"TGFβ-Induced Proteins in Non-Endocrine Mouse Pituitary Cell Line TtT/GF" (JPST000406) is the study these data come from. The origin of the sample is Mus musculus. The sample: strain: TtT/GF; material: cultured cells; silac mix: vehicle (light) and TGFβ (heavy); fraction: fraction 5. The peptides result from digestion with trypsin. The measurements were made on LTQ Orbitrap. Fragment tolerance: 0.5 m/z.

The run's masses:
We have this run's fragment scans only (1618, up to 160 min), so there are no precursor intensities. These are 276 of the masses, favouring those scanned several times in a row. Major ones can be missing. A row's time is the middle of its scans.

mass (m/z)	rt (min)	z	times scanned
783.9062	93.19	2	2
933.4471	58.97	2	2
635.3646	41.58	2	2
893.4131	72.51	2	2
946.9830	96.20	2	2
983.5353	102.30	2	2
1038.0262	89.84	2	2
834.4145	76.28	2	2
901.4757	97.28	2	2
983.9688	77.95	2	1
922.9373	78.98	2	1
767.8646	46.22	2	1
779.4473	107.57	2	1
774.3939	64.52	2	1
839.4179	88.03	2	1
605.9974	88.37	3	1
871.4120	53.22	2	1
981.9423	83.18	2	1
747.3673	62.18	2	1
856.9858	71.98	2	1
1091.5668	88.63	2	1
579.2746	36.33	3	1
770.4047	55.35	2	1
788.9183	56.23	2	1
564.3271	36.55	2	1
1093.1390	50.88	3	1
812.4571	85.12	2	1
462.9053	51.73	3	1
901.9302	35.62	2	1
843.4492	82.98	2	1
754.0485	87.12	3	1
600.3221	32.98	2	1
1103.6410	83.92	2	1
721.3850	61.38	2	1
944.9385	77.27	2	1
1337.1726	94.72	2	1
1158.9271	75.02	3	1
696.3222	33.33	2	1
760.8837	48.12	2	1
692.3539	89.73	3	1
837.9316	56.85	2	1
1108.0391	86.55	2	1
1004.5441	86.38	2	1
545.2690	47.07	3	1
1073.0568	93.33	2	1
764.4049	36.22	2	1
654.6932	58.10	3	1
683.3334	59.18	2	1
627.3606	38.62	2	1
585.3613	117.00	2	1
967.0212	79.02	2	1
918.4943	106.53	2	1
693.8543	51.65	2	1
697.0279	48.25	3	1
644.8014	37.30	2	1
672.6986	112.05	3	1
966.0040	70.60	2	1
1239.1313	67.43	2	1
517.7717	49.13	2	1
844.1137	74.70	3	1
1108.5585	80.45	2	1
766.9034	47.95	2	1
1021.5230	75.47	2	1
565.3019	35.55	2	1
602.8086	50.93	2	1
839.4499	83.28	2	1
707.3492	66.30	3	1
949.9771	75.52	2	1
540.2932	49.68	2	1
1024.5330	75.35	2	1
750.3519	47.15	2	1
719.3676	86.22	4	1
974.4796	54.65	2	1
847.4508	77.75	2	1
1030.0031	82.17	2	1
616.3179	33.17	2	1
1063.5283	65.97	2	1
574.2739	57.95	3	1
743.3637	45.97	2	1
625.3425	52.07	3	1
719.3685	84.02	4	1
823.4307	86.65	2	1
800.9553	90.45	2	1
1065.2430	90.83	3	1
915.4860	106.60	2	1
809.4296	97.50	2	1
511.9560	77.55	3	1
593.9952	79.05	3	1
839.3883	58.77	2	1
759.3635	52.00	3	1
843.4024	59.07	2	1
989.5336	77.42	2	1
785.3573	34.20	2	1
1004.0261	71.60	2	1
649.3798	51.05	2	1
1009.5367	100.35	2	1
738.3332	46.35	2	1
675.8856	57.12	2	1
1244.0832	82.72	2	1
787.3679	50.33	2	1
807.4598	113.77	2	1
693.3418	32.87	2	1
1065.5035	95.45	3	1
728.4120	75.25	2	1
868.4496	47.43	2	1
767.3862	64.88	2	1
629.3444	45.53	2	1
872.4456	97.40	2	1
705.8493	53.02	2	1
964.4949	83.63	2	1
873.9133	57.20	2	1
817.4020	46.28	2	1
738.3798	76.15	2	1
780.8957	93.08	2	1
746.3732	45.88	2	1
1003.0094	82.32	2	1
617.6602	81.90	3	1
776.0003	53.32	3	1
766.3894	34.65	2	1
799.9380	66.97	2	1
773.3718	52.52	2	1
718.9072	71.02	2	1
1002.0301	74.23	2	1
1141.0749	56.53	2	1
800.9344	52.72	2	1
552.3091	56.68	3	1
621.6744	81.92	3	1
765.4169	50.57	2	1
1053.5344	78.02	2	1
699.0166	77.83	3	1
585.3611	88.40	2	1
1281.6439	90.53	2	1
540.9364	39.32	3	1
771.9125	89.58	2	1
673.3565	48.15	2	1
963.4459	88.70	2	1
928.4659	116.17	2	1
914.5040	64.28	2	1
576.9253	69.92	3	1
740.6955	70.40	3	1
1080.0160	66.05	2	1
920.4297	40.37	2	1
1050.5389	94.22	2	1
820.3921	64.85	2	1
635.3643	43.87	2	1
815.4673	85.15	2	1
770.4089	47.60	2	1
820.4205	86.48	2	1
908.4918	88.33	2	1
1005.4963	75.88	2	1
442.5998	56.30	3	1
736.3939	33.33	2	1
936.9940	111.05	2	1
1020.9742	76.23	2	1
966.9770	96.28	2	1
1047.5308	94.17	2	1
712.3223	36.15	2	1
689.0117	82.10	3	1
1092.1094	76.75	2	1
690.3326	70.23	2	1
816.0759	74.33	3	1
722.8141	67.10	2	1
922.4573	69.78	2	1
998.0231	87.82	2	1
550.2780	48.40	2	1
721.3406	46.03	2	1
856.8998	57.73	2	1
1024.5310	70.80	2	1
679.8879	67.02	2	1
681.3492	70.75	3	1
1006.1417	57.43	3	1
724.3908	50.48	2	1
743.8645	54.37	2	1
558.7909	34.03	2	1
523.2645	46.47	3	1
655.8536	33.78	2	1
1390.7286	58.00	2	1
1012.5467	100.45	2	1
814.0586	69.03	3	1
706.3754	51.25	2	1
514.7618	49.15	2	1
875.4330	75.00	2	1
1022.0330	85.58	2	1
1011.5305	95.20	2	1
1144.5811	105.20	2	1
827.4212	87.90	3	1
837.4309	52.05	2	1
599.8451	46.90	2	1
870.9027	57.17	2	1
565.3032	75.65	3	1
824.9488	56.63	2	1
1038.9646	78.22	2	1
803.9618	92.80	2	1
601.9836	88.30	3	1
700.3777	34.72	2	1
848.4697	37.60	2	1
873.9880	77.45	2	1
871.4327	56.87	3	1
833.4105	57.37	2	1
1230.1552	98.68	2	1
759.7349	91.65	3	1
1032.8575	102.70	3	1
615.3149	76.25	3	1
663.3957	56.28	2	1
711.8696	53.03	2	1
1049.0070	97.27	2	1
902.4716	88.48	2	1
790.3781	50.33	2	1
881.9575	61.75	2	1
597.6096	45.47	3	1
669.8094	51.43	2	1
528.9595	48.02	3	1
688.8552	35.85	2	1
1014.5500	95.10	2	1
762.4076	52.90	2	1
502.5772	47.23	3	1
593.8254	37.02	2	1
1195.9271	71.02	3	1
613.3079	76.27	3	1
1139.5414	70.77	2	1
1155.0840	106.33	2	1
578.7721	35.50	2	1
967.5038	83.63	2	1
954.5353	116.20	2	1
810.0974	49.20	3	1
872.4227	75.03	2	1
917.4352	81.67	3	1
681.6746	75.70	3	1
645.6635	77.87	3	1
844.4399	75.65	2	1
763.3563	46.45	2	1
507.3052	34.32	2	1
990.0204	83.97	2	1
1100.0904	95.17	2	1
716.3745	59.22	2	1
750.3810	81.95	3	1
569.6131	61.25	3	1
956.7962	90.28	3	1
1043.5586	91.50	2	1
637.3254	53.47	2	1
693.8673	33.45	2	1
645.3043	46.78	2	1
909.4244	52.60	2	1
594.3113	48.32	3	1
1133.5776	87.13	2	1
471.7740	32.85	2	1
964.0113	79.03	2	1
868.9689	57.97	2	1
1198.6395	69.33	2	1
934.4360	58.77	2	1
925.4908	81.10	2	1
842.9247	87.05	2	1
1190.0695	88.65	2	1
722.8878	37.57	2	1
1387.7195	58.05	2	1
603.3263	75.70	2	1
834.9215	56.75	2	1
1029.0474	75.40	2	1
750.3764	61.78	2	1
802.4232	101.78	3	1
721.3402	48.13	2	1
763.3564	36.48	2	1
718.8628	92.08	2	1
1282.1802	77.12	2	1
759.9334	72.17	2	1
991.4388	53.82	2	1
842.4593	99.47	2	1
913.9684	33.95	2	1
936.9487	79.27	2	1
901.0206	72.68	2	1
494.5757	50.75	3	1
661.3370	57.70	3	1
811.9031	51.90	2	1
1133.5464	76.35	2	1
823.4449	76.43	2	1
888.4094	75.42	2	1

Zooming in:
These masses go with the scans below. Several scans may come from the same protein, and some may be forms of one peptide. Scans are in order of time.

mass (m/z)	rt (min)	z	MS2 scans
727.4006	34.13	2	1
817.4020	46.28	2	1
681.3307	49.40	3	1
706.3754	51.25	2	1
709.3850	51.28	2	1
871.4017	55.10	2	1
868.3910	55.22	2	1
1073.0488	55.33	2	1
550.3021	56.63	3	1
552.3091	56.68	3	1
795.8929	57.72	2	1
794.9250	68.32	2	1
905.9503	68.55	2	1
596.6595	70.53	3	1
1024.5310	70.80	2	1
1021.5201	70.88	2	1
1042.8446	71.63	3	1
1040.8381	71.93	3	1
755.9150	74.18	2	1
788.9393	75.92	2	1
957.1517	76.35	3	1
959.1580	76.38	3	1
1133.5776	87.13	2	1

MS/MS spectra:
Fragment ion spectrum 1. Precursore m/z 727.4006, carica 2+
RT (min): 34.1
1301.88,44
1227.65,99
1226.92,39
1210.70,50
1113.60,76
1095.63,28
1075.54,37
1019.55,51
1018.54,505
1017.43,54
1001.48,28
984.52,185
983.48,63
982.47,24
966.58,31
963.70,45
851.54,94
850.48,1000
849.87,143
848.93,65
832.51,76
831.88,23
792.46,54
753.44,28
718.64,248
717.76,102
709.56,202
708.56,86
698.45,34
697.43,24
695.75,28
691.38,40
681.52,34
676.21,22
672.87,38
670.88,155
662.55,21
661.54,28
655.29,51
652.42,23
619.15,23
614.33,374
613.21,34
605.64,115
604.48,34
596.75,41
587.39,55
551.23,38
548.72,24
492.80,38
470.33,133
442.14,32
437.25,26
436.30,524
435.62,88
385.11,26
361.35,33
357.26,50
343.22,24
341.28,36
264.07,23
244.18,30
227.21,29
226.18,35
Suggested sequence: ILNEK(+6.02)PTTDGPEK(+6.02)
P(correct): 0.99
Annotation:
227.21 b2
341.28 b3
436.30 y4
437.25 y4 M+1
470.33 b4
492.80 y9^2
551.23 y5
587.39 b5-17
604.48 b5
614.33 y11^2
652.42 y6
670.88 y12^2
718.64 precursor-18^2
753.44 y7
832.51 y8-18
850.48 y8
851.54 y8 M+1
966.58 y9-18
984.52 y9
1001.48 b9-17
1018.54 b9
1019.55 b9 M+1
1075.54 b10
1095.63 y10-18
1113.60 y10
1210.70 y11-17
1227.65 y11

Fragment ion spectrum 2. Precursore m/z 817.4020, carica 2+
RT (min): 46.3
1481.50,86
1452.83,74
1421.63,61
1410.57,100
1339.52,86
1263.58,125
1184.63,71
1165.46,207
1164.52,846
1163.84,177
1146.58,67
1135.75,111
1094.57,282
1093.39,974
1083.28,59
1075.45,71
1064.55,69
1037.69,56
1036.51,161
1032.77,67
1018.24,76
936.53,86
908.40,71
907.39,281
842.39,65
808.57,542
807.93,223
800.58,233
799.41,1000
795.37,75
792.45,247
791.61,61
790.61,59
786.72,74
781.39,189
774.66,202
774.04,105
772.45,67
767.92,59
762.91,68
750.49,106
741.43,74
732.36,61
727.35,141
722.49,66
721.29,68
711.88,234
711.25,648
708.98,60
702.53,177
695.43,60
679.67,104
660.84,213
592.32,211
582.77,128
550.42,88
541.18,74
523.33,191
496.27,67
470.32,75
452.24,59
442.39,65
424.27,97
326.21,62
Suggested sequence: VLTGVAGEDAEC(+57.02)HAAK(+6.02)
P(correct): 0.99
Annotation:
442.39 a5
452.24 b5-18
470.32 b5
523.33 b6-18
582.77 y11^2
592.32 y5
660.84 y13^2
702.53 y14-18^2
711.25 y14^2
721.29 y6
727.35 b8
741.43 b15^2
767.92 y15^2
792.45 y7
808.57 precursor-18^2
842.39 b9
907.39 y8
908.40 y8 M+1
1036.51 y9
1037.69 y9 M+1
1075.45 y10-18
1093.39 y10
1094.57 y10 M+1
1146.58 y11-18
1164.52 y11
1165.46 y11 M+1
1184.63 b12-18
1263.58 y12
1339.52 b13
1410.57 b14
1421.63 y14

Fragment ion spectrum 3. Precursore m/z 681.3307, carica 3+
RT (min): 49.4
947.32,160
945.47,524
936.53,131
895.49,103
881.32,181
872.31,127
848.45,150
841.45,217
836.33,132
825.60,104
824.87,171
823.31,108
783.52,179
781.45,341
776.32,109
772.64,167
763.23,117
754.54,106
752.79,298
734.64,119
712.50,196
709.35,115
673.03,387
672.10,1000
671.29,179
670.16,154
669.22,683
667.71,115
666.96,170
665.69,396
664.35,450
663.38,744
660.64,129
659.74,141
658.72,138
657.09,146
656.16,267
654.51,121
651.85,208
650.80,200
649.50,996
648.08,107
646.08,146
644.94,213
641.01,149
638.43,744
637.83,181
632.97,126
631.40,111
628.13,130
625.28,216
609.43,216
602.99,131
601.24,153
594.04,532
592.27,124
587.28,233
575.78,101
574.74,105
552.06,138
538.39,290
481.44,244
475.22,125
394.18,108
Suggested sequence: GHAYSVTGAEEVESSGSLQK(+6.02)
P(correct): 0.99
Annotation:
481.44 y4
538.39 y5
552.06 b11^2
665.69 b13^2
709.35 b14^2
712.50 y7
781.45 b16^2
824.87 b17^2
841.45 y8
945.47 b19^2

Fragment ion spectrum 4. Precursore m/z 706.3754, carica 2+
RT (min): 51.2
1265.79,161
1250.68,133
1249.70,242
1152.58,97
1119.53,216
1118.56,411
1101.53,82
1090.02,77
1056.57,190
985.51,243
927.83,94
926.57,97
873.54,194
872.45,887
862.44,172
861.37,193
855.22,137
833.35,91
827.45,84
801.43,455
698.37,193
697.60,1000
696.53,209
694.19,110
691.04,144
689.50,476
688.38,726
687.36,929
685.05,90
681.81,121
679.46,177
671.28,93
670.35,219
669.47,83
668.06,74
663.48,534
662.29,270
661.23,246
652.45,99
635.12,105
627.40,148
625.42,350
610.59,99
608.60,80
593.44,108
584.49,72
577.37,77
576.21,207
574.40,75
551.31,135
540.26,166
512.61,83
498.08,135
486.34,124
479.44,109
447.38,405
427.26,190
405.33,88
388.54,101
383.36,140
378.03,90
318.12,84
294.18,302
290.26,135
Suggested sequence: ILEALASSEDVHK
P(correct): 0.99
Annotation:
383.36 y3
427.26 b4
540.26 b5
584.49 y11-18^2
593.44 b6-18 or y11^2
627.40 y5
697.60 precursor-18^2
801.43 y7
872.45 y8
873.54 y8 M+1
985.51 y9
1056.57 y10
1265.79 b12

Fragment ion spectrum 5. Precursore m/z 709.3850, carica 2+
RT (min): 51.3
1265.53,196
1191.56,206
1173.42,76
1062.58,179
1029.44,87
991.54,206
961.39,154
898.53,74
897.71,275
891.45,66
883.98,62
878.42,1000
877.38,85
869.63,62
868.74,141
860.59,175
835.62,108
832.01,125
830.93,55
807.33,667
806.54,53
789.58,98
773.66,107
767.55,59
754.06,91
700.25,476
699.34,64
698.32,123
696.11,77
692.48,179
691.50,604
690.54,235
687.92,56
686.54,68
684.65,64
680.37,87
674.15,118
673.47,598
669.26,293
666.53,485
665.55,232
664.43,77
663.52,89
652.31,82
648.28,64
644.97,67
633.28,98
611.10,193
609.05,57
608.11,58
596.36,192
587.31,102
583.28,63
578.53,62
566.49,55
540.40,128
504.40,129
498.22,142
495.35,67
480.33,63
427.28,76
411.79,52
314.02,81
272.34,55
Compared with scan 4, this peptide measures about 6.02 Da heavier. The peaks in common include scan 4's b4, b5 and b12. Shifted by that mass: scan 4's y5 to 633.28, y7 to 807.33, y8 to 878.42, y9 to 991.54, y10 to 1062.58.
Suggested sequence: ILEALASSEDVHK(+6.02)
P(correct): 0.99
Annotation:
427.28 b4
504.40 y4
540.40 b5
583.28 a6
596.36 y11^2
633.28 y5
680.37 b7-18
698.32 b7
699.34 b7 M+1
700.25 precursor-18^2
767.55 b8-18
807.33 y7
878.42 y8
991.54 y9
1029.44 b10
1062.58 y10
1173.42 y11-18
1191.56 y11
1265.53 b12

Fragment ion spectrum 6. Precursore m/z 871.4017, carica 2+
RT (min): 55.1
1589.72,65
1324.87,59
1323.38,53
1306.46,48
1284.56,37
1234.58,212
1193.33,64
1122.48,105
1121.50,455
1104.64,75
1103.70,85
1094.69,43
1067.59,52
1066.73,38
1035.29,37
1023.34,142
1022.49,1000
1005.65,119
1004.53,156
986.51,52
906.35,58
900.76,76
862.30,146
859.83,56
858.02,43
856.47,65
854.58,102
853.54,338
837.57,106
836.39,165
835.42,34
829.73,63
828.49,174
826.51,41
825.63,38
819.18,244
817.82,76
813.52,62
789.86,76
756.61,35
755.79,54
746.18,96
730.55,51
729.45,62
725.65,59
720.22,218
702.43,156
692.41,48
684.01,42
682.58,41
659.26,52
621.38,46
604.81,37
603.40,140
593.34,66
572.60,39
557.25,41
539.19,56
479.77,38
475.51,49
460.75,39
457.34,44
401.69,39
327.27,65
Suggested sequence: YSGAELVWC(+57.02)QEEHK(+6.02)
P(correct): 0.99
Annotation:
593.34 a6
603.40 b6-18
621.38 b6
659.26 y5-17
692.41 a7
702.43 b7-18
720.22 b7
746.18 y12^2
789.86 y13^2
836.39 y6
837.57 y6 M+1
862.30 precursor-18^2
906.35 b8
1022.49 y7
1023.34 y7 M+1
1121.50 y8
1122.48 y8 M+1
1234.58 y9
1306.46 b11-17
1589.72 b13

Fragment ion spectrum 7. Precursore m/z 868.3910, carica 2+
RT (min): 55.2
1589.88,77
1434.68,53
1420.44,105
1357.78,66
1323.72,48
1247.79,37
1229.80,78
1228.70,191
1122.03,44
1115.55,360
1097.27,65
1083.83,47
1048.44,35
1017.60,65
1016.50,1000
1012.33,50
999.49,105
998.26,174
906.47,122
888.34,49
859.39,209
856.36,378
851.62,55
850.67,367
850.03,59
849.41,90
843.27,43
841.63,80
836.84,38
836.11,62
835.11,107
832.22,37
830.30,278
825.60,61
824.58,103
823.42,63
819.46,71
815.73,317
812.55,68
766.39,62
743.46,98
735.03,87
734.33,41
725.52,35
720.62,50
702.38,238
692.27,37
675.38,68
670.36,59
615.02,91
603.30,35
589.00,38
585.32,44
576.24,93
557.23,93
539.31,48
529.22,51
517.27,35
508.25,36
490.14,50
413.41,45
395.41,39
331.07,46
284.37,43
Against scan 6, this peptide measures about 6.02 Da lighter. Shared peaks include scan 6's b8. Moved by the same mass, divided by the ion's charge: scan 6's y6 to 830.30, y7 to 1016.50, y8 to 1115.55, y9 to 1228.70, y12^2 to 743.46.
Suggested sequence: YSGAELVWC(+57.02)QEEHK
P(correct): 0.99
Annotation:
284.37 y2
413.41 y3
490.14 b5-18
508.25 b5
603.30 b6-18
615.02 y9^2
670.36 y5
702.38 b7-18
743.46 y12^2
830.30 y6
859.39 precursor-18^2
906.47 b8
1016.50 y7
1017.60 y7 M+1
1048.44 b9-18
1115.55 y8
1228.70 y9
1229.80 y9 M+1
1323.72 b11
1357.78 y10
1434.68 b12-18

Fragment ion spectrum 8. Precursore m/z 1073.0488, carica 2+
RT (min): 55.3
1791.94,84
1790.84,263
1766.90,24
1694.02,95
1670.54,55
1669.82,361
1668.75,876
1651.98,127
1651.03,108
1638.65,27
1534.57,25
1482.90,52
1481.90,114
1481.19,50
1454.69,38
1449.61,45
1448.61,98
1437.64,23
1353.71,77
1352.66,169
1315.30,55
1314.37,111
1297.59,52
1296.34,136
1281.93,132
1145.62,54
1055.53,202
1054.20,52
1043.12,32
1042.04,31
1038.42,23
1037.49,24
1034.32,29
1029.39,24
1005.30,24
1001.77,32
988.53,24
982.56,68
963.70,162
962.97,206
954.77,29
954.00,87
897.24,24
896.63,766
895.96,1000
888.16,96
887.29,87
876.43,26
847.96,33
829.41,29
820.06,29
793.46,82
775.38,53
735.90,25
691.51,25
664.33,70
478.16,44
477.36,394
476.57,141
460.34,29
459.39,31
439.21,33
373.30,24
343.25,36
Suggested sequence: GYK(+6.02)PPDEGPSEYQTIPLNK(+6.02)
P(correct): 0.99
Annotation:
459.39 y4-18
477.36 y4
478.16 y4 M+1
664.33 b6
691.51 y6
775.38 b7-18
793.46 b7
895.96 y16^2
954.00 y17-18^2
962.97 y17^2
982.56 y8
1145.62 b11-18
1352.66 y12
1353.71 y12 M+1
1437.64 b13-17
1454.69 b13
1481.90 y13
1482.90 y13 M+1
1651.98 b15-17
1668.75 b15
1669.82 b15 M+1
1694.02 y15
1790.84 y16
1791.94 y16 M+1

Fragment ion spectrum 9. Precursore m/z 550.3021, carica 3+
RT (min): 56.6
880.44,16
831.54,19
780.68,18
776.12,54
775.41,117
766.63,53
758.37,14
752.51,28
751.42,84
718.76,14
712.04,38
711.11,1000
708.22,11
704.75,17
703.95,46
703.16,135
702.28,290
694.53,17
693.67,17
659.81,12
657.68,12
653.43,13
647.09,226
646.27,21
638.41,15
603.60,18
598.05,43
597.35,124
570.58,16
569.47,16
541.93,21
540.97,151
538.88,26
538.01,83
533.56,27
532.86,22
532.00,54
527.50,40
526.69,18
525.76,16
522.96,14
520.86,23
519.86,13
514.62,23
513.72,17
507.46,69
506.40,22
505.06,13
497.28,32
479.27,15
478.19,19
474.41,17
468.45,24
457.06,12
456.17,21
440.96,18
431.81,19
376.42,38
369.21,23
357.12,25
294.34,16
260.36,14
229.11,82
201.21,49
Suggested sequence: VEQVLSLEPQHELK
P(correct): 0.99
Annotation:
201.21 a2
229.11 b2
357.12 b3
456.17 b4
497.28 y8^2
540.97 y9^2
597.35 y10^2
647.09 y11^2
702.28 y12-18^2 or y12-17^2
711.11 y12^2
751.42 y6
752.51 y6 M+1
775.41 y13^2

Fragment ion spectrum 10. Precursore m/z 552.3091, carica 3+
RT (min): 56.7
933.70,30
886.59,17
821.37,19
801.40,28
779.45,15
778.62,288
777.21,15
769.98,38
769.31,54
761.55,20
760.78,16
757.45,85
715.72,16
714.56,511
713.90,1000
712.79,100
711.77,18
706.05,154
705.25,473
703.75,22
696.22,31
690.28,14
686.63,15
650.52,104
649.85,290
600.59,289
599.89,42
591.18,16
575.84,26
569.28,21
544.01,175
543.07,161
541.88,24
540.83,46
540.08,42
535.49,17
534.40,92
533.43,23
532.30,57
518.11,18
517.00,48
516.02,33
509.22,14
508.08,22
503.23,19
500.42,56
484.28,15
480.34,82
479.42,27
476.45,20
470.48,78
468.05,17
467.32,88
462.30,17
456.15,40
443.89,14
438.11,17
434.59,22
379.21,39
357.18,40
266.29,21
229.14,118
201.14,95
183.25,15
Against scan 9, the neutral mass is about 6.02 Da heavier. Recurring here: scan 9's b2, b3 and b4. Moved by the same mass, divided by the ion's charge: scan 9's y6 to 757.45, y8^2 to 500.42, y9^2 to 544.01, y10^2 to 600.59, y11^2 to 649.85.
Suggested sequence: VEQVLSLEPQHELK(+6.02)
P(correct): 0.99
Annotation:
201.14 a2
229.14 b2
266.29 y2
357.18 b3
379.21 y6^2
456.15 b4
500.42 y8^2
532.30 y4
533.43 y4 M+1
544.01 y9^2
569.28 b5
600.59 y10^2
649.85 y11^2
705.25 y12-18^2 or y12-17^2
713.90 y12^2
757.45 y6
778.62 y13^2

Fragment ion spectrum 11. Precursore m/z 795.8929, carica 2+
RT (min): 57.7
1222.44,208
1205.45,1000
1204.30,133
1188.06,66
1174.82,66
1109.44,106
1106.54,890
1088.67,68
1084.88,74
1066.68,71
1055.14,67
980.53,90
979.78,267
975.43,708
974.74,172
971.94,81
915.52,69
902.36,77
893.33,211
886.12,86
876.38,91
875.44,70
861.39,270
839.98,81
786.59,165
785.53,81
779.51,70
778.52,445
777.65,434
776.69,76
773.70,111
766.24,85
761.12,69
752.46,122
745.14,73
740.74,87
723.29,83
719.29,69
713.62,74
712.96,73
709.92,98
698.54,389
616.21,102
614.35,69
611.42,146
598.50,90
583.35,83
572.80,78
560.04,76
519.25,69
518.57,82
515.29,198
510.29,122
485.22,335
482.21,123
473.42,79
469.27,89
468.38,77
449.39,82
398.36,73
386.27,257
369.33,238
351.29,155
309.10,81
Suggested sequence: ATNVVMNYSEIESK(+6.02)
P(correct): 0.99
Annotation:
369.33 y3 or b4-17
386.27 b4
468.38 b5-17
482.21 y4
485.22 b5
611.42 y5
616.21 b6
698.54 y6
709.92 y12^2
861.39 y7
875.44 b8-18
876.38 b8-17
893.33 b8
975.43 y8
980.53 b9
1106.54 y9
1109.44 b10
1205.45 y10
1222.44 b11

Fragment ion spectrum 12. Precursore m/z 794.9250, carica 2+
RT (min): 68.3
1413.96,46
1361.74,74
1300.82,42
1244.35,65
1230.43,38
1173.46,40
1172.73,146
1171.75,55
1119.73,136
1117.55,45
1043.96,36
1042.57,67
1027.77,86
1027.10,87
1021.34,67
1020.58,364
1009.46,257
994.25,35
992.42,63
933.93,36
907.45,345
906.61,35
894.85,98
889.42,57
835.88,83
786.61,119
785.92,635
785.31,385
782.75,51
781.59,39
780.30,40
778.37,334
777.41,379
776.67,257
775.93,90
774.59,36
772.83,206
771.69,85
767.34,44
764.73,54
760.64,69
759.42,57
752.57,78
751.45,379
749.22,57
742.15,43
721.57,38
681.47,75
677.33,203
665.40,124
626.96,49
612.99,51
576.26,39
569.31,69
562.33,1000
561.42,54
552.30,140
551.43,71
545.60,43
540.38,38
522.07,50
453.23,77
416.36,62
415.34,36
Suggested sequence: QVIEVLETDPHFR(+6.02)
P(correct): 0.99
Annotation:
453.23 b4-17
552.30 b5-17
562.33 y4
569.31 b5
665.40 b6-17
677.33 y5
681.47 y11^2
778.37 y6
785.92 precursor-18^2
889.42 y7-18
907.45 y7
1009.46 b9-18
1020.58 y8
1119.73 y9
1361.74 y11

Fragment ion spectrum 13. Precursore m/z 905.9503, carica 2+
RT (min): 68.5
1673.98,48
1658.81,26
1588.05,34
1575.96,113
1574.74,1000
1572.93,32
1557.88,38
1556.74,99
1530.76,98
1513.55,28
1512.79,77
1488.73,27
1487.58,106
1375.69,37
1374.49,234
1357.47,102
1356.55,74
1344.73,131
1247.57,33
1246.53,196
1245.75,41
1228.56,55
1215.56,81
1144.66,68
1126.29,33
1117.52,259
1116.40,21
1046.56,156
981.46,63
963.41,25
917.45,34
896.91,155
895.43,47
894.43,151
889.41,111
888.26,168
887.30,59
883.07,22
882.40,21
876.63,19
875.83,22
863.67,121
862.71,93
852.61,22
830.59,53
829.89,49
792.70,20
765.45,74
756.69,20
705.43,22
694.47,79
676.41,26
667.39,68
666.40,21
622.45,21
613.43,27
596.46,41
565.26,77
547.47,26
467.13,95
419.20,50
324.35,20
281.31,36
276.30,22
Suggested sequence: HVSIQEAESYAESVGAK(+6.02)
P(correct): 0.99
Annotation:
281.31 y3
324.35 b3
419.20 b4-18
467.13 y5
547.47 b5-18
565.26 b5
596.46 y6
666.40 a6
667.39 y7
676.41 b6-18
694.47 b6
765.45 b7
830.59 y8
894.43 b8
895.43 b8 M+1
896.91 precursor-18^2
917.45 y9
963.41 b9-18
981.46 b9
1046.56 y10
1117.52 y11
1144.66 b10
1215.56 b11
1228.56 y12-18
1246.53 y12
1247.57 y12 M+1
1344.73 b12
1356.55 y13-18
1357.47 y13-17
1374.49 y13
1375.69 y13 M+1
1487.58 y14
1488.73 y14 M+1
1512.79 b14-18
1530.76 b14
1556.74 y15-18
1574.74 y15
1658.81 b16
1673.98 y16

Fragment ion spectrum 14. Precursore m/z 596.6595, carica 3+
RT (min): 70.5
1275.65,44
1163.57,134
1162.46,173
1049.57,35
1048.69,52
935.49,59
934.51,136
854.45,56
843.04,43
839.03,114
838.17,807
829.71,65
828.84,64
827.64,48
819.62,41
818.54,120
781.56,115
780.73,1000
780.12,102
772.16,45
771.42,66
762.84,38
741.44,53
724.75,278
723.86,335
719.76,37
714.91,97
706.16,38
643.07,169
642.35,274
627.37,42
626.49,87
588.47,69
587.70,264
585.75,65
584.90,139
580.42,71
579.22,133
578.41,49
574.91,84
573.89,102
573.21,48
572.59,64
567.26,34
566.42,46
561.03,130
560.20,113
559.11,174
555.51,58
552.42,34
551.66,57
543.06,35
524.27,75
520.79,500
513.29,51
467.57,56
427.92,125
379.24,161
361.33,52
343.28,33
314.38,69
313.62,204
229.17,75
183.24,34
Suggested sequence: IDIYHYELDIK(+6.02)PEK(+6.02)
P(correct): 0.99
Annotation:
229.17 b2
313.62 y5^2
361.33 y3-18
379.24 y3
427.92 y7^2
513.29 y4
520.79 y12^3
524.27 b8^2
559.11 y13^3
573.89 y9^2
626.49 y5
627.37 y5 M+1
642.35 b5 or y10^2
714.91 y11-18^2
723.86 y11^2
741.44 y6
780.73 y12^2
818.54 b13^2
838.17 y13^2
854.45 y7
934.51 b7
935.49 b7 M+1
1162.46 b9
1163.57 b9 M+1
1275.65 b10

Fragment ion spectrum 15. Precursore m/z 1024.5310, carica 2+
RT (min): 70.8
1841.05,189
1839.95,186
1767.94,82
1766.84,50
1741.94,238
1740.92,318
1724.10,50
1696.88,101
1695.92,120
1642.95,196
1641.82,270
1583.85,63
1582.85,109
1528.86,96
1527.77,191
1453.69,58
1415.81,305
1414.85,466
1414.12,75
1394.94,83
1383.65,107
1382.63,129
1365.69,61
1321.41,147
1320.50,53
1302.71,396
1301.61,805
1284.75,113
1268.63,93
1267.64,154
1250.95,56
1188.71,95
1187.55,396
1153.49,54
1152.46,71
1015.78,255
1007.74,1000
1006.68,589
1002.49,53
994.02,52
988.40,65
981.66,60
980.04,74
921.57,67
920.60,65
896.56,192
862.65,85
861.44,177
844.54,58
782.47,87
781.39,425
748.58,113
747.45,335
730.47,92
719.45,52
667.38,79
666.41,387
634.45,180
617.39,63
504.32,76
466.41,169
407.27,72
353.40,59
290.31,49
Suggested sequence: HAVVNLINYQDDAELATR(+6.02)
P(correct): 0.99
Annotation:
290.31 b3-18
353.40 y3
407.27 b4
466.41 y4
504.32 b5-17
617.39 b6-17
634.45 b6
666.41 y6
667.38 y6 M+1
719.45 a7
730.47 b7-17
747.45 b7
748.58 b7 M+1
781.39 y7
782.47 y7 M+1
844.54 b8-17
861.44 b8
896.56 y8
920.60 y16^2
1015.78 precursor-18^2
1187.55 y10
1188.71 y10 M+1
1267.64 b11
1268.63 b11 M+1
1301.61 y11
1302.71 y11 M+1
1365.69 b12-17
1382.63 b12
1383.65 b12 M+1
1414.85 y12
1415.81 y12 M+1
1453.69 b13
1527.77 y13
1528.86 y13 M+1
1582.85 b14
1583.85 b14 M+1
1641.82 y14
1642.95 y14 M+1
1695.92 b15
1696.88 b15 M+1
1740.92 y15
1741.94 y15 M+1
1766.84 b16
1839.95 y16
1841.05 y16 M+1

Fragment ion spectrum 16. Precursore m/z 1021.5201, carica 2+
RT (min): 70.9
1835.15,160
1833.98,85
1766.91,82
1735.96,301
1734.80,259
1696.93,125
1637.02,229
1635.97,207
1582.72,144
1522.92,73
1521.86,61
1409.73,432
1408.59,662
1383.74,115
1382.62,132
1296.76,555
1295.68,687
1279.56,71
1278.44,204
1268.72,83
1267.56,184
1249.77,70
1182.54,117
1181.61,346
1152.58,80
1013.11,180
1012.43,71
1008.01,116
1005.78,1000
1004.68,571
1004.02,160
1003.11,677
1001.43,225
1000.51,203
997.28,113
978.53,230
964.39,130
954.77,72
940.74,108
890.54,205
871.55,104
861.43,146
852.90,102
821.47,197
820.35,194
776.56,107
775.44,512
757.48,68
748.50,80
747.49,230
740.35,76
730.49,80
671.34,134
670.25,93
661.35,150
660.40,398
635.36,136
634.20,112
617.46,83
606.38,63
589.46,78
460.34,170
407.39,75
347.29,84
Compared with scan 15, this peptide measures about 6.02 Da lighter. The peaks in common include that scan's b4, b7, b8, b11, b12, b14 and b16. Moved by the same mass: that scan's y3 to 347.29, y4 to 460.34, y6 to 660.40, y7 to 775.44, y8 to 890.54.
Suggested sequence: HAVVNLINYQDDAELATR
P(correct): 0.99
Annotation:
347.29 y3
407.39 b4
460.34 y4
589.46 y5
606.38 a6
617.46 b6-17
660.40 y6
661.35 y6 M+1
730.49 b7-17
747.49 b7
748.50 b7 M+1
757.48 y7-18
775.44 y7
776.56 y7 M+1
861.43 b8
890.54 y8
1000.51 y9-18
1001.43 y9-17
1012.43 precursor-18^2
1152.58 b10
1181.61 y10
1182.54 y10 M+1
1249.77 b11-18
1267.56 b11
1268.72 b11 M+1
1295.68 y11
1296.76 y11 M+1
1382.62 b12
1383.74 b12 M+1
1408.59 y12
1409.73 y12 M+1
1521.86 y13
1582.72 b14
1635.97 y14
1637.02 y14 M+1
1734.80 y15
1735.96 y15 M+1
1766.91 b16
1833.98 y16

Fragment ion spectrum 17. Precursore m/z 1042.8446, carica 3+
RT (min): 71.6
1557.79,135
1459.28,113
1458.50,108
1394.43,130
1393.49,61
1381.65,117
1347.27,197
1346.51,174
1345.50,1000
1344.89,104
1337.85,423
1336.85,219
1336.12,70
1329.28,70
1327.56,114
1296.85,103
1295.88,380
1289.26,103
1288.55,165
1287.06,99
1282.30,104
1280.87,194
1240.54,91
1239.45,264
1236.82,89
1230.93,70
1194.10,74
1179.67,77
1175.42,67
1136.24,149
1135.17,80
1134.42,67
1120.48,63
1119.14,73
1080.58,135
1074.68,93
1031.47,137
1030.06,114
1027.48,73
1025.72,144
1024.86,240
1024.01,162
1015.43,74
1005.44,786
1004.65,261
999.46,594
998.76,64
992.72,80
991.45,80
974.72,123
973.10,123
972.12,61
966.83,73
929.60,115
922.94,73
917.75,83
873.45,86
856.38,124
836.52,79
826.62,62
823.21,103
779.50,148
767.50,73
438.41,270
Suggested sequence: IPEINSSDMSAHVTSPSGHVTEAEIVPMGK(+6.02)
P(correct): 0.99
Annotation:
779.50 y7 or y15^2
823.21 y16^2
856.38 b8
873.45 y17^2
922.94 y18^2
973.10 y28^3 or b28^3
974.72 b19^2
991.45 y19^2
1005.44 y29^3
1024.01 b20^2
1074.68 b21^2
1080.58 y10
1136.24 y22^2
1179.67 y11
1239.45 b24^2
1280.87 y25^2
1295.88 b25^2
1336.12 b26-18^2
1337.85 y26^2
1345.50 b26^2
1381.65 b13
1394.43 y27^2
1557.79 y15

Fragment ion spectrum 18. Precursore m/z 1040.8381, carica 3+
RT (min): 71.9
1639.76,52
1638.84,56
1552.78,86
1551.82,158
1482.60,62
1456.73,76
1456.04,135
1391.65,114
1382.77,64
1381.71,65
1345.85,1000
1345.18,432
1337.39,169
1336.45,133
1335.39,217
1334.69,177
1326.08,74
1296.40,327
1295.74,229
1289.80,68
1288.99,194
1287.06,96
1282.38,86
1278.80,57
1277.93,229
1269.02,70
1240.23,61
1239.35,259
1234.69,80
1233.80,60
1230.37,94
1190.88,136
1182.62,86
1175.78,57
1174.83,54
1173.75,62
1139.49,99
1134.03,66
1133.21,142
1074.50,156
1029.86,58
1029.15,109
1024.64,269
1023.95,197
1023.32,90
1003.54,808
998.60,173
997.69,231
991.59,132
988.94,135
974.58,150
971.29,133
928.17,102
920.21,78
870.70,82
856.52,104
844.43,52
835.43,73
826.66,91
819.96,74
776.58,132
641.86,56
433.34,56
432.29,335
Compared with scan 17, this peptide measures about 6.02 Da lighter. The peaks in common include scan 17's b8, b13, b19^2, b24^2, b25^2 and b26^2. Moved by the same mass, divided by the ion's charge: that scan's y11 to 1173.75, y15 to 1551.82, y16^2 to 819.96, y17^2 to 870.70, y18^2 to 920.21.
Suggested sequence: IPEINSSDMSAHVTSPSGHVTEAEIVPMGK
P(correct): 0.99
Annotation:
432.29 y4
433.34 y4 M+1
641.86 b12^2
776.58 y15^2 or b15-18^2
819.96 y16^2
826.66 b24^3 or y8-18
844.43 y8
856.52 b8
870.70 y17^2
920.21 y18^2
928.17 y27^3
974.58 b19^2
988.94 y19^2
1003.54 y29^3
1023.95 y20^2 or b20^2
1074.50 y10 or b10
1133.21 y22^2
1139.49 b22^2
1173.75 y11
1190.88 y23^2
1230.37 b24-18^2
1239.35 b24^2
1277.93 y25^2
1282.38 b12
1295.74 b25^2
1334.69 y26^2
1345.18 b26^2
1381.71 b13
1382.77 b13 M+1
1391.65 y27^2
1456.04 y28^2
1482.60 b14
1551.82 y15
1552.78 y15 M+1
1638.84 y16
1639.76 y16 M+1

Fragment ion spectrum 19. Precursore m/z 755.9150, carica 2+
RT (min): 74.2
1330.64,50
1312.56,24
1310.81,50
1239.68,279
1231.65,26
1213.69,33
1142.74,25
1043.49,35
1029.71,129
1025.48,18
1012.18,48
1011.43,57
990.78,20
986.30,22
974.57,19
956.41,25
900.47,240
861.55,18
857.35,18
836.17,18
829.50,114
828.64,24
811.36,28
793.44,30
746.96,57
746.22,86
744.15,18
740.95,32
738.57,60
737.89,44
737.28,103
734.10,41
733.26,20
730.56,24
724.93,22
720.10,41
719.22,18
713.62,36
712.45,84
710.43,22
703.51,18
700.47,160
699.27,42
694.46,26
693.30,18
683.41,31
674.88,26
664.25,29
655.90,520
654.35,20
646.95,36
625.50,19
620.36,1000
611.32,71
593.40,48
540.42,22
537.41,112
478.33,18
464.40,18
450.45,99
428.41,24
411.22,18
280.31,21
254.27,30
Suggested sequence: VTAPLEAEYSGLVR(+6.02)
P(correct): 0.99
Annotation:
254.27 b3-18
280.31 y2
450.45 y4
537.41 y5
593.40 b6-18
611.32 b6
620.36 y11^2
654.35 a7
655.90 y12^2
683.41 y6-17
700.47 y6
746.96 precursor-18^2
793.44 b8-18
829.50 y7
900.47 y8
956.41 b9-18
974.57 b9
1011.43 y9-18
1029.71 y9
1043.49 b10-18
1142.74 y10
1213.69 b12-18
1231.65 b12
1239.68 y11
1310.81 y12
1330.64 b13

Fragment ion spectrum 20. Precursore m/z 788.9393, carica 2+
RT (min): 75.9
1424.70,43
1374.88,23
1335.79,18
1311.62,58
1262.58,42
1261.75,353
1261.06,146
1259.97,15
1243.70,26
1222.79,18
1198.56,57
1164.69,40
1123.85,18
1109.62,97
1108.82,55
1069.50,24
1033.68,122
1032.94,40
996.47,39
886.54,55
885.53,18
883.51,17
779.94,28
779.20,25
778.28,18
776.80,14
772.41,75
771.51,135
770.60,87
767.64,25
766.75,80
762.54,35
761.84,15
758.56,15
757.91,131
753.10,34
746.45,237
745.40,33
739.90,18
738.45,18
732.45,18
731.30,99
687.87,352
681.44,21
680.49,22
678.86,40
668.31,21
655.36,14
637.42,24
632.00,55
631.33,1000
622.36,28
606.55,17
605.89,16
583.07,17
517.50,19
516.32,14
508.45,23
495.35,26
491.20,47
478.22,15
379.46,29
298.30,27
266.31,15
Suggested sequence: TTLPMFDK(+6.02)EELLK(+6.02)
P(correct): 0.99
Annotation:
298.30 b3-18
379.46 y3
622.36 y10-18^2
631.33 y10^2
637.42 y5
678.86 y11-18^2
687.87 y11^2
771.51 y6
772.41 y6 M+1
779.94 precursor-18^2
886.54 y7
1033.68 y8
1069.50 b9
1164.69 y9
1198.56 b10
1243.70 y10-18
1261.75 y10
1262.58 y10 M+1
1311.62 b11
1374.88 y11
1424.70 b12

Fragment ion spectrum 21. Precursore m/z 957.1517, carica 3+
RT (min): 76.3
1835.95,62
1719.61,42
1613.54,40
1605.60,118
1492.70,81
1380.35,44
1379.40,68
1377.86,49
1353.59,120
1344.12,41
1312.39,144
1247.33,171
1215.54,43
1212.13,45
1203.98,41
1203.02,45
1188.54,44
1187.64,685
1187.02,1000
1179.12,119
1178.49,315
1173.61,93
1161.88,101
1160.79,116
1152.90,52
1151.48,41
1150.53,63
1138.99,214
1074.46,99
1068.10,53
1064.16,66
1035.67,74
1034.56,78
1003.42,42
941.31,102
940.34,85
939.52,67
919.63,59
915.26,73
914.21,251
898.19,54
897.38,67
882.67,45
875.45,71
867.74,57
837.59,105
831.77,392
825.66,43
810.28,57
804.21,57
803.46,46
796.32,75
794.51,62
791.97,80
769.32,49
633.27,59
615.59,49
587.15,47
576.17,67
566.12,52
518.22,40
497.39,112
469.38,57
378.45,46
Suggested sequence: FVIHPESNNLIIIETDHNAYTEATK
P(correct): 0.99
Annotation:
469.38 a4
497.39 b4
791.97 y21^3
794.51 y14-18^2
803.46 y14^2
831.77 y22-18^3
837.59 y22^3
897.38 y8
1034.56 y9
1074.46 y19^2
1138.99 y20^2
1178.49 y21-18^2 or y21-17^2
1187.02 y21^2
1312.39 y23^2
1377.86 b12
1492.70 y13
1605.60 y14
1835.95 b16

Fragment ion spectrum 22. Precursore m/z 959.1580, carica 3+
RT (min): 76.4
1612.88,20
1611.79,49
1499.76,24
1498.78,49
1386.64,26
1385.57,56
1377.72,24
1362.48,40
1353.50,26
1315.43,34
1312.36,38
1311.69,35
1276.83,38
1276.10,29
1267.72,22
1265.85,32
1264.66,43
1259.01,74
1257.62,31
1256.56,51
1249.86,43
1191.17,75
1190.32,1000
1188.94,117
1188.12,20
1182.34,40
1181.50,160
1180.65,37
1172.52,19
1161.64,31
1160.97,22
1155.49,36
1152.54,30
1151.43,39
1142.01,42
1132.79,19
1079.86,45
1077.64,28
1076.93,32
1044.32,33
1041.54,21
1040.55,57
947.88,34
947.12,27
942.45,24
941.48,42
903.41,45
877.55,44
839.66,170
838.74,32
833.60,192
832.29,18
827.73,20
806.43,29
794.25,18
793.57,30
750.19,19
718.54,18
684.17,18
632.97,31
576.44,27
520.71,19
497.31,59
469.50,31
Compared with scan 21, the neutral mass is about 6.02 Da heavier. Recurring here: that scan's b4 and b12. Moved by the same mass, divided by the ion's charge: that scan's y8 to 903.41, y9 to 1040.55, y13 to 1498.78, y14 to 1611.79, y14^2 to 806.43.
Suggested sequence: FVIHPESNNLIIIETDHNAYTEATK(+6.02)
P(correct): 0.99
Annotation:
497.31 b4
632.97 b11^2
806.43 y14^2
833.60 y22-18^3
839.66 y22^3
903.41 y8
1040.55 y9
1041.54 y9 M+1
1155.49 y10
1181.50 y21-17^2 or y21-18^2
1190.32 y21^2
1256.56 y11
1257.62 y11 M+1
1264.66 b11
1265.85 b11 M+1
1276.10 b22^2
1311.69 b23^2
1377.72 b12
1385.57 y12
1386.64 y12 M+1
1498.78 y13
1499.76 y13 M+1
1611.79 y14
1612.88 y14 M+1

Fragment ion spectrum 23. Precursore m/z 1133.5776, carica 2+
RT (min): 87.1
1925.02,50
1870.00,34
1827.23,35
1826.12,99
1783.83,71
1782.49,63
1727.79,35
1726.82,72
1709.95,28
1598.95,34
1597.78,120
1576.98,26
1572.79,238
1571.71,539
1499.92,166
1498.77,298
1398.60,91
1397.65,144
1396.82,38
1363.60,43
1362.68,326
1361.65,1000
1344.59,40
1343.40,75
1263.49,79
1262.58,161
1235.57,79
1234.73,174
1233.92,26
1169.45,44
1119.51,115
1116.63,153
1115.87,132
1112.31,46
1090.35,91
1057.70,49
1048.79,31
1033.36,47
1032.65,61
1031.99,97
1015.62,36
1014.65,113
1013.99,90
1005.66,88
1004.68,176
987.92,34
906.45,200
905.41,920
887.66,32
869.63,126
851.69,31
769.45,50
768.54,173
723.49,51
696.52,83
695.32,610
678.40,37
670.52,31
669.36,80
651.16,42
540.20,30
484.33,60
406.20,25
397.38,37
Suggested sequence: GFHVVEVTYDDVPIPNSPFK(+6.02)
P(correct): 0.99
Annotation:
397.38 y3
484.33 y4
540.20 b5
651.16 b6-18
669.36 b6
670.52 b6 M+1
678.40 y6-17
695.32 y6
768.54 b7
769.45 b7 M+1
869.63 b8
887.66 y8-18
905.41 y8
906.45 y8 M+1
1004.68 y9
1005.66 y9 M+1
1014.65 b9-18
1015.62 b9-18 M+1
1031.99 y18^2
1032.65 b9
1119.51 y10
1234.73 y11
1235.57 y11 M+1
1262.58 b11
1263.49 b11 M+1
1361.65 b12
1362.68 b12 M+1
1397.65 y12
1398.60 y12 M+1
1498.77 y13
1499.92 y13 M+1
1571.71 b14
1572.79 b14 M+1
1597.78 y14
1598.95 y14 M+1
1709.95 y15-17
1726.82 y15
1727.79 y15 M+1
1826.12 y16
1827.23 y16 M+1
1870.00 b17
1925.02 y17

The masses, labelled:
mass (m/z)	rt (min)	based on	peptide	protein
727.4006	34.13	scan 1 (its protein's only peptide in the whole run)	ILNEK(+6.02)PTTDGPEK(+6.02)	Slk (rests on one peptide)
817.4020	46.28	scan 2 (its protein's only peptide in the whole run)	VLTGVAGEDAEC(+57.02)HAAK(+6.02)	Ipo7 (rests on one peptide)
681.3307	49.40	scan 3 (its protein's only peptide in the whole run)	GHAYSVTGAEEVESSGSLQK(+6.02)	Capn2 (rests on one peptide)
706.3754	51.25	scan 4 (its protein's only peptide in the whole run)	ILEALASSEDVHK	Lnpep (rests on one peptide)
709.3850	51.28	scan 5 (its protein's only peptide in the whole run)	ILEALASSEDVHK(+6.02)	Lnpep (rests on one peptide)
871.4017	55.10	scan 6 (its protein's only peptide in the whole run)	YSGAELVWC(+57.02)QEEHK(+6.02)	Ogdhl (rests on one peptide)
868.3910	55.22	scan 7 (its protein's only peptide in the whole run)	YSGAELVWC(+57.02)QEEHK	Ogdhl (rests on one peptide)
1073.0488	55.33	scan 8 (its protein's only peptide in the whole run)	GYK(+6.02)PPDEGPSEYQTIPLNK(+6.02)	Cops5 (rests on one peptide)
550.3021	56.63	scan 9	VEQVLSLEPQHELK	Vapb
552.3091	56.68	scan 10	VEQVLSLEPQHELK(+6.02)	Vapb
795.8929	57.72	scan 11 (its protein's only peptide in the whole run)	ATNVVMNYSEIESK(+6.02)	Clint1 (rests on one peptide)
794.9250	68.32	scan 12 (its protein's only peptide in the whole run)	QVIEVLETDPHFR(+6.02)	Nucb2 (rests on one peptide)
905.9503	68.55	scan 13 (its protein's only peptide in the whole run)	HVSIQEAESYAESVGAK(+6.02)	Rab21 (rests on one peptide)
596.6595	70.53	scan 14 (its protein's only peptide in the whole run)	IDIYHYELDIK(+6.02)PEK(+6.02)	Ago2 (rests on one peptide)
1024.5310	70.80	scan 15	HAVVNLINYQDDAELATR(+6.02)	Ctnnb1
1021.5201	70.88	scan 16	HAVVNLINYQDDAELATR	Ctnnb1
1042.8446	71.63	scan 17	IPEINSSDMSAHVTSPSGHVTEAEIVPMGK(+6.02)	Flnb
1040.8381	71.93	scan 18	IPEINSSDMSAHVTSPSGHVTEAEIVPMGK	Flnb
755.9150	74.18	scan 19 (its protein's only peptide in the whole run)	VTAPLEAEYSGLVR(+6.02)	Itga5 (rests on one peptide)
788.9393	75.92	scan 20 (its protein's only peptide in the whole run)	TTLPMFDK(+6.02)EELLK(+6.02)	Bcat1 (rests on one peptide)
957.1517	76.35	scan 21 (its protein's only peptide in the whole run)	FVIHPESNNLIIIETDHNAYTEATK	Sf3b3 (rests on one peptide)
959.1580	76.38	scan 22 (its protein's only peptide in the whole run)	FVIHPESNNLIIIETDHNAYTEATK(+6.02)	Sf3b3 (rests on one peptide)
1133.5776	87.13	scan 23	GFHVVEVTYDDVPIPNSPFK(+6.02)	Flnb

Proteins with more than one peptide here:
- Scans 17, 18 and 23: 2 peptides of Filamin-B (Flnb, Q80X90). These scans cover residues 1300-1319 and 2121-2150 of its 2602 residues.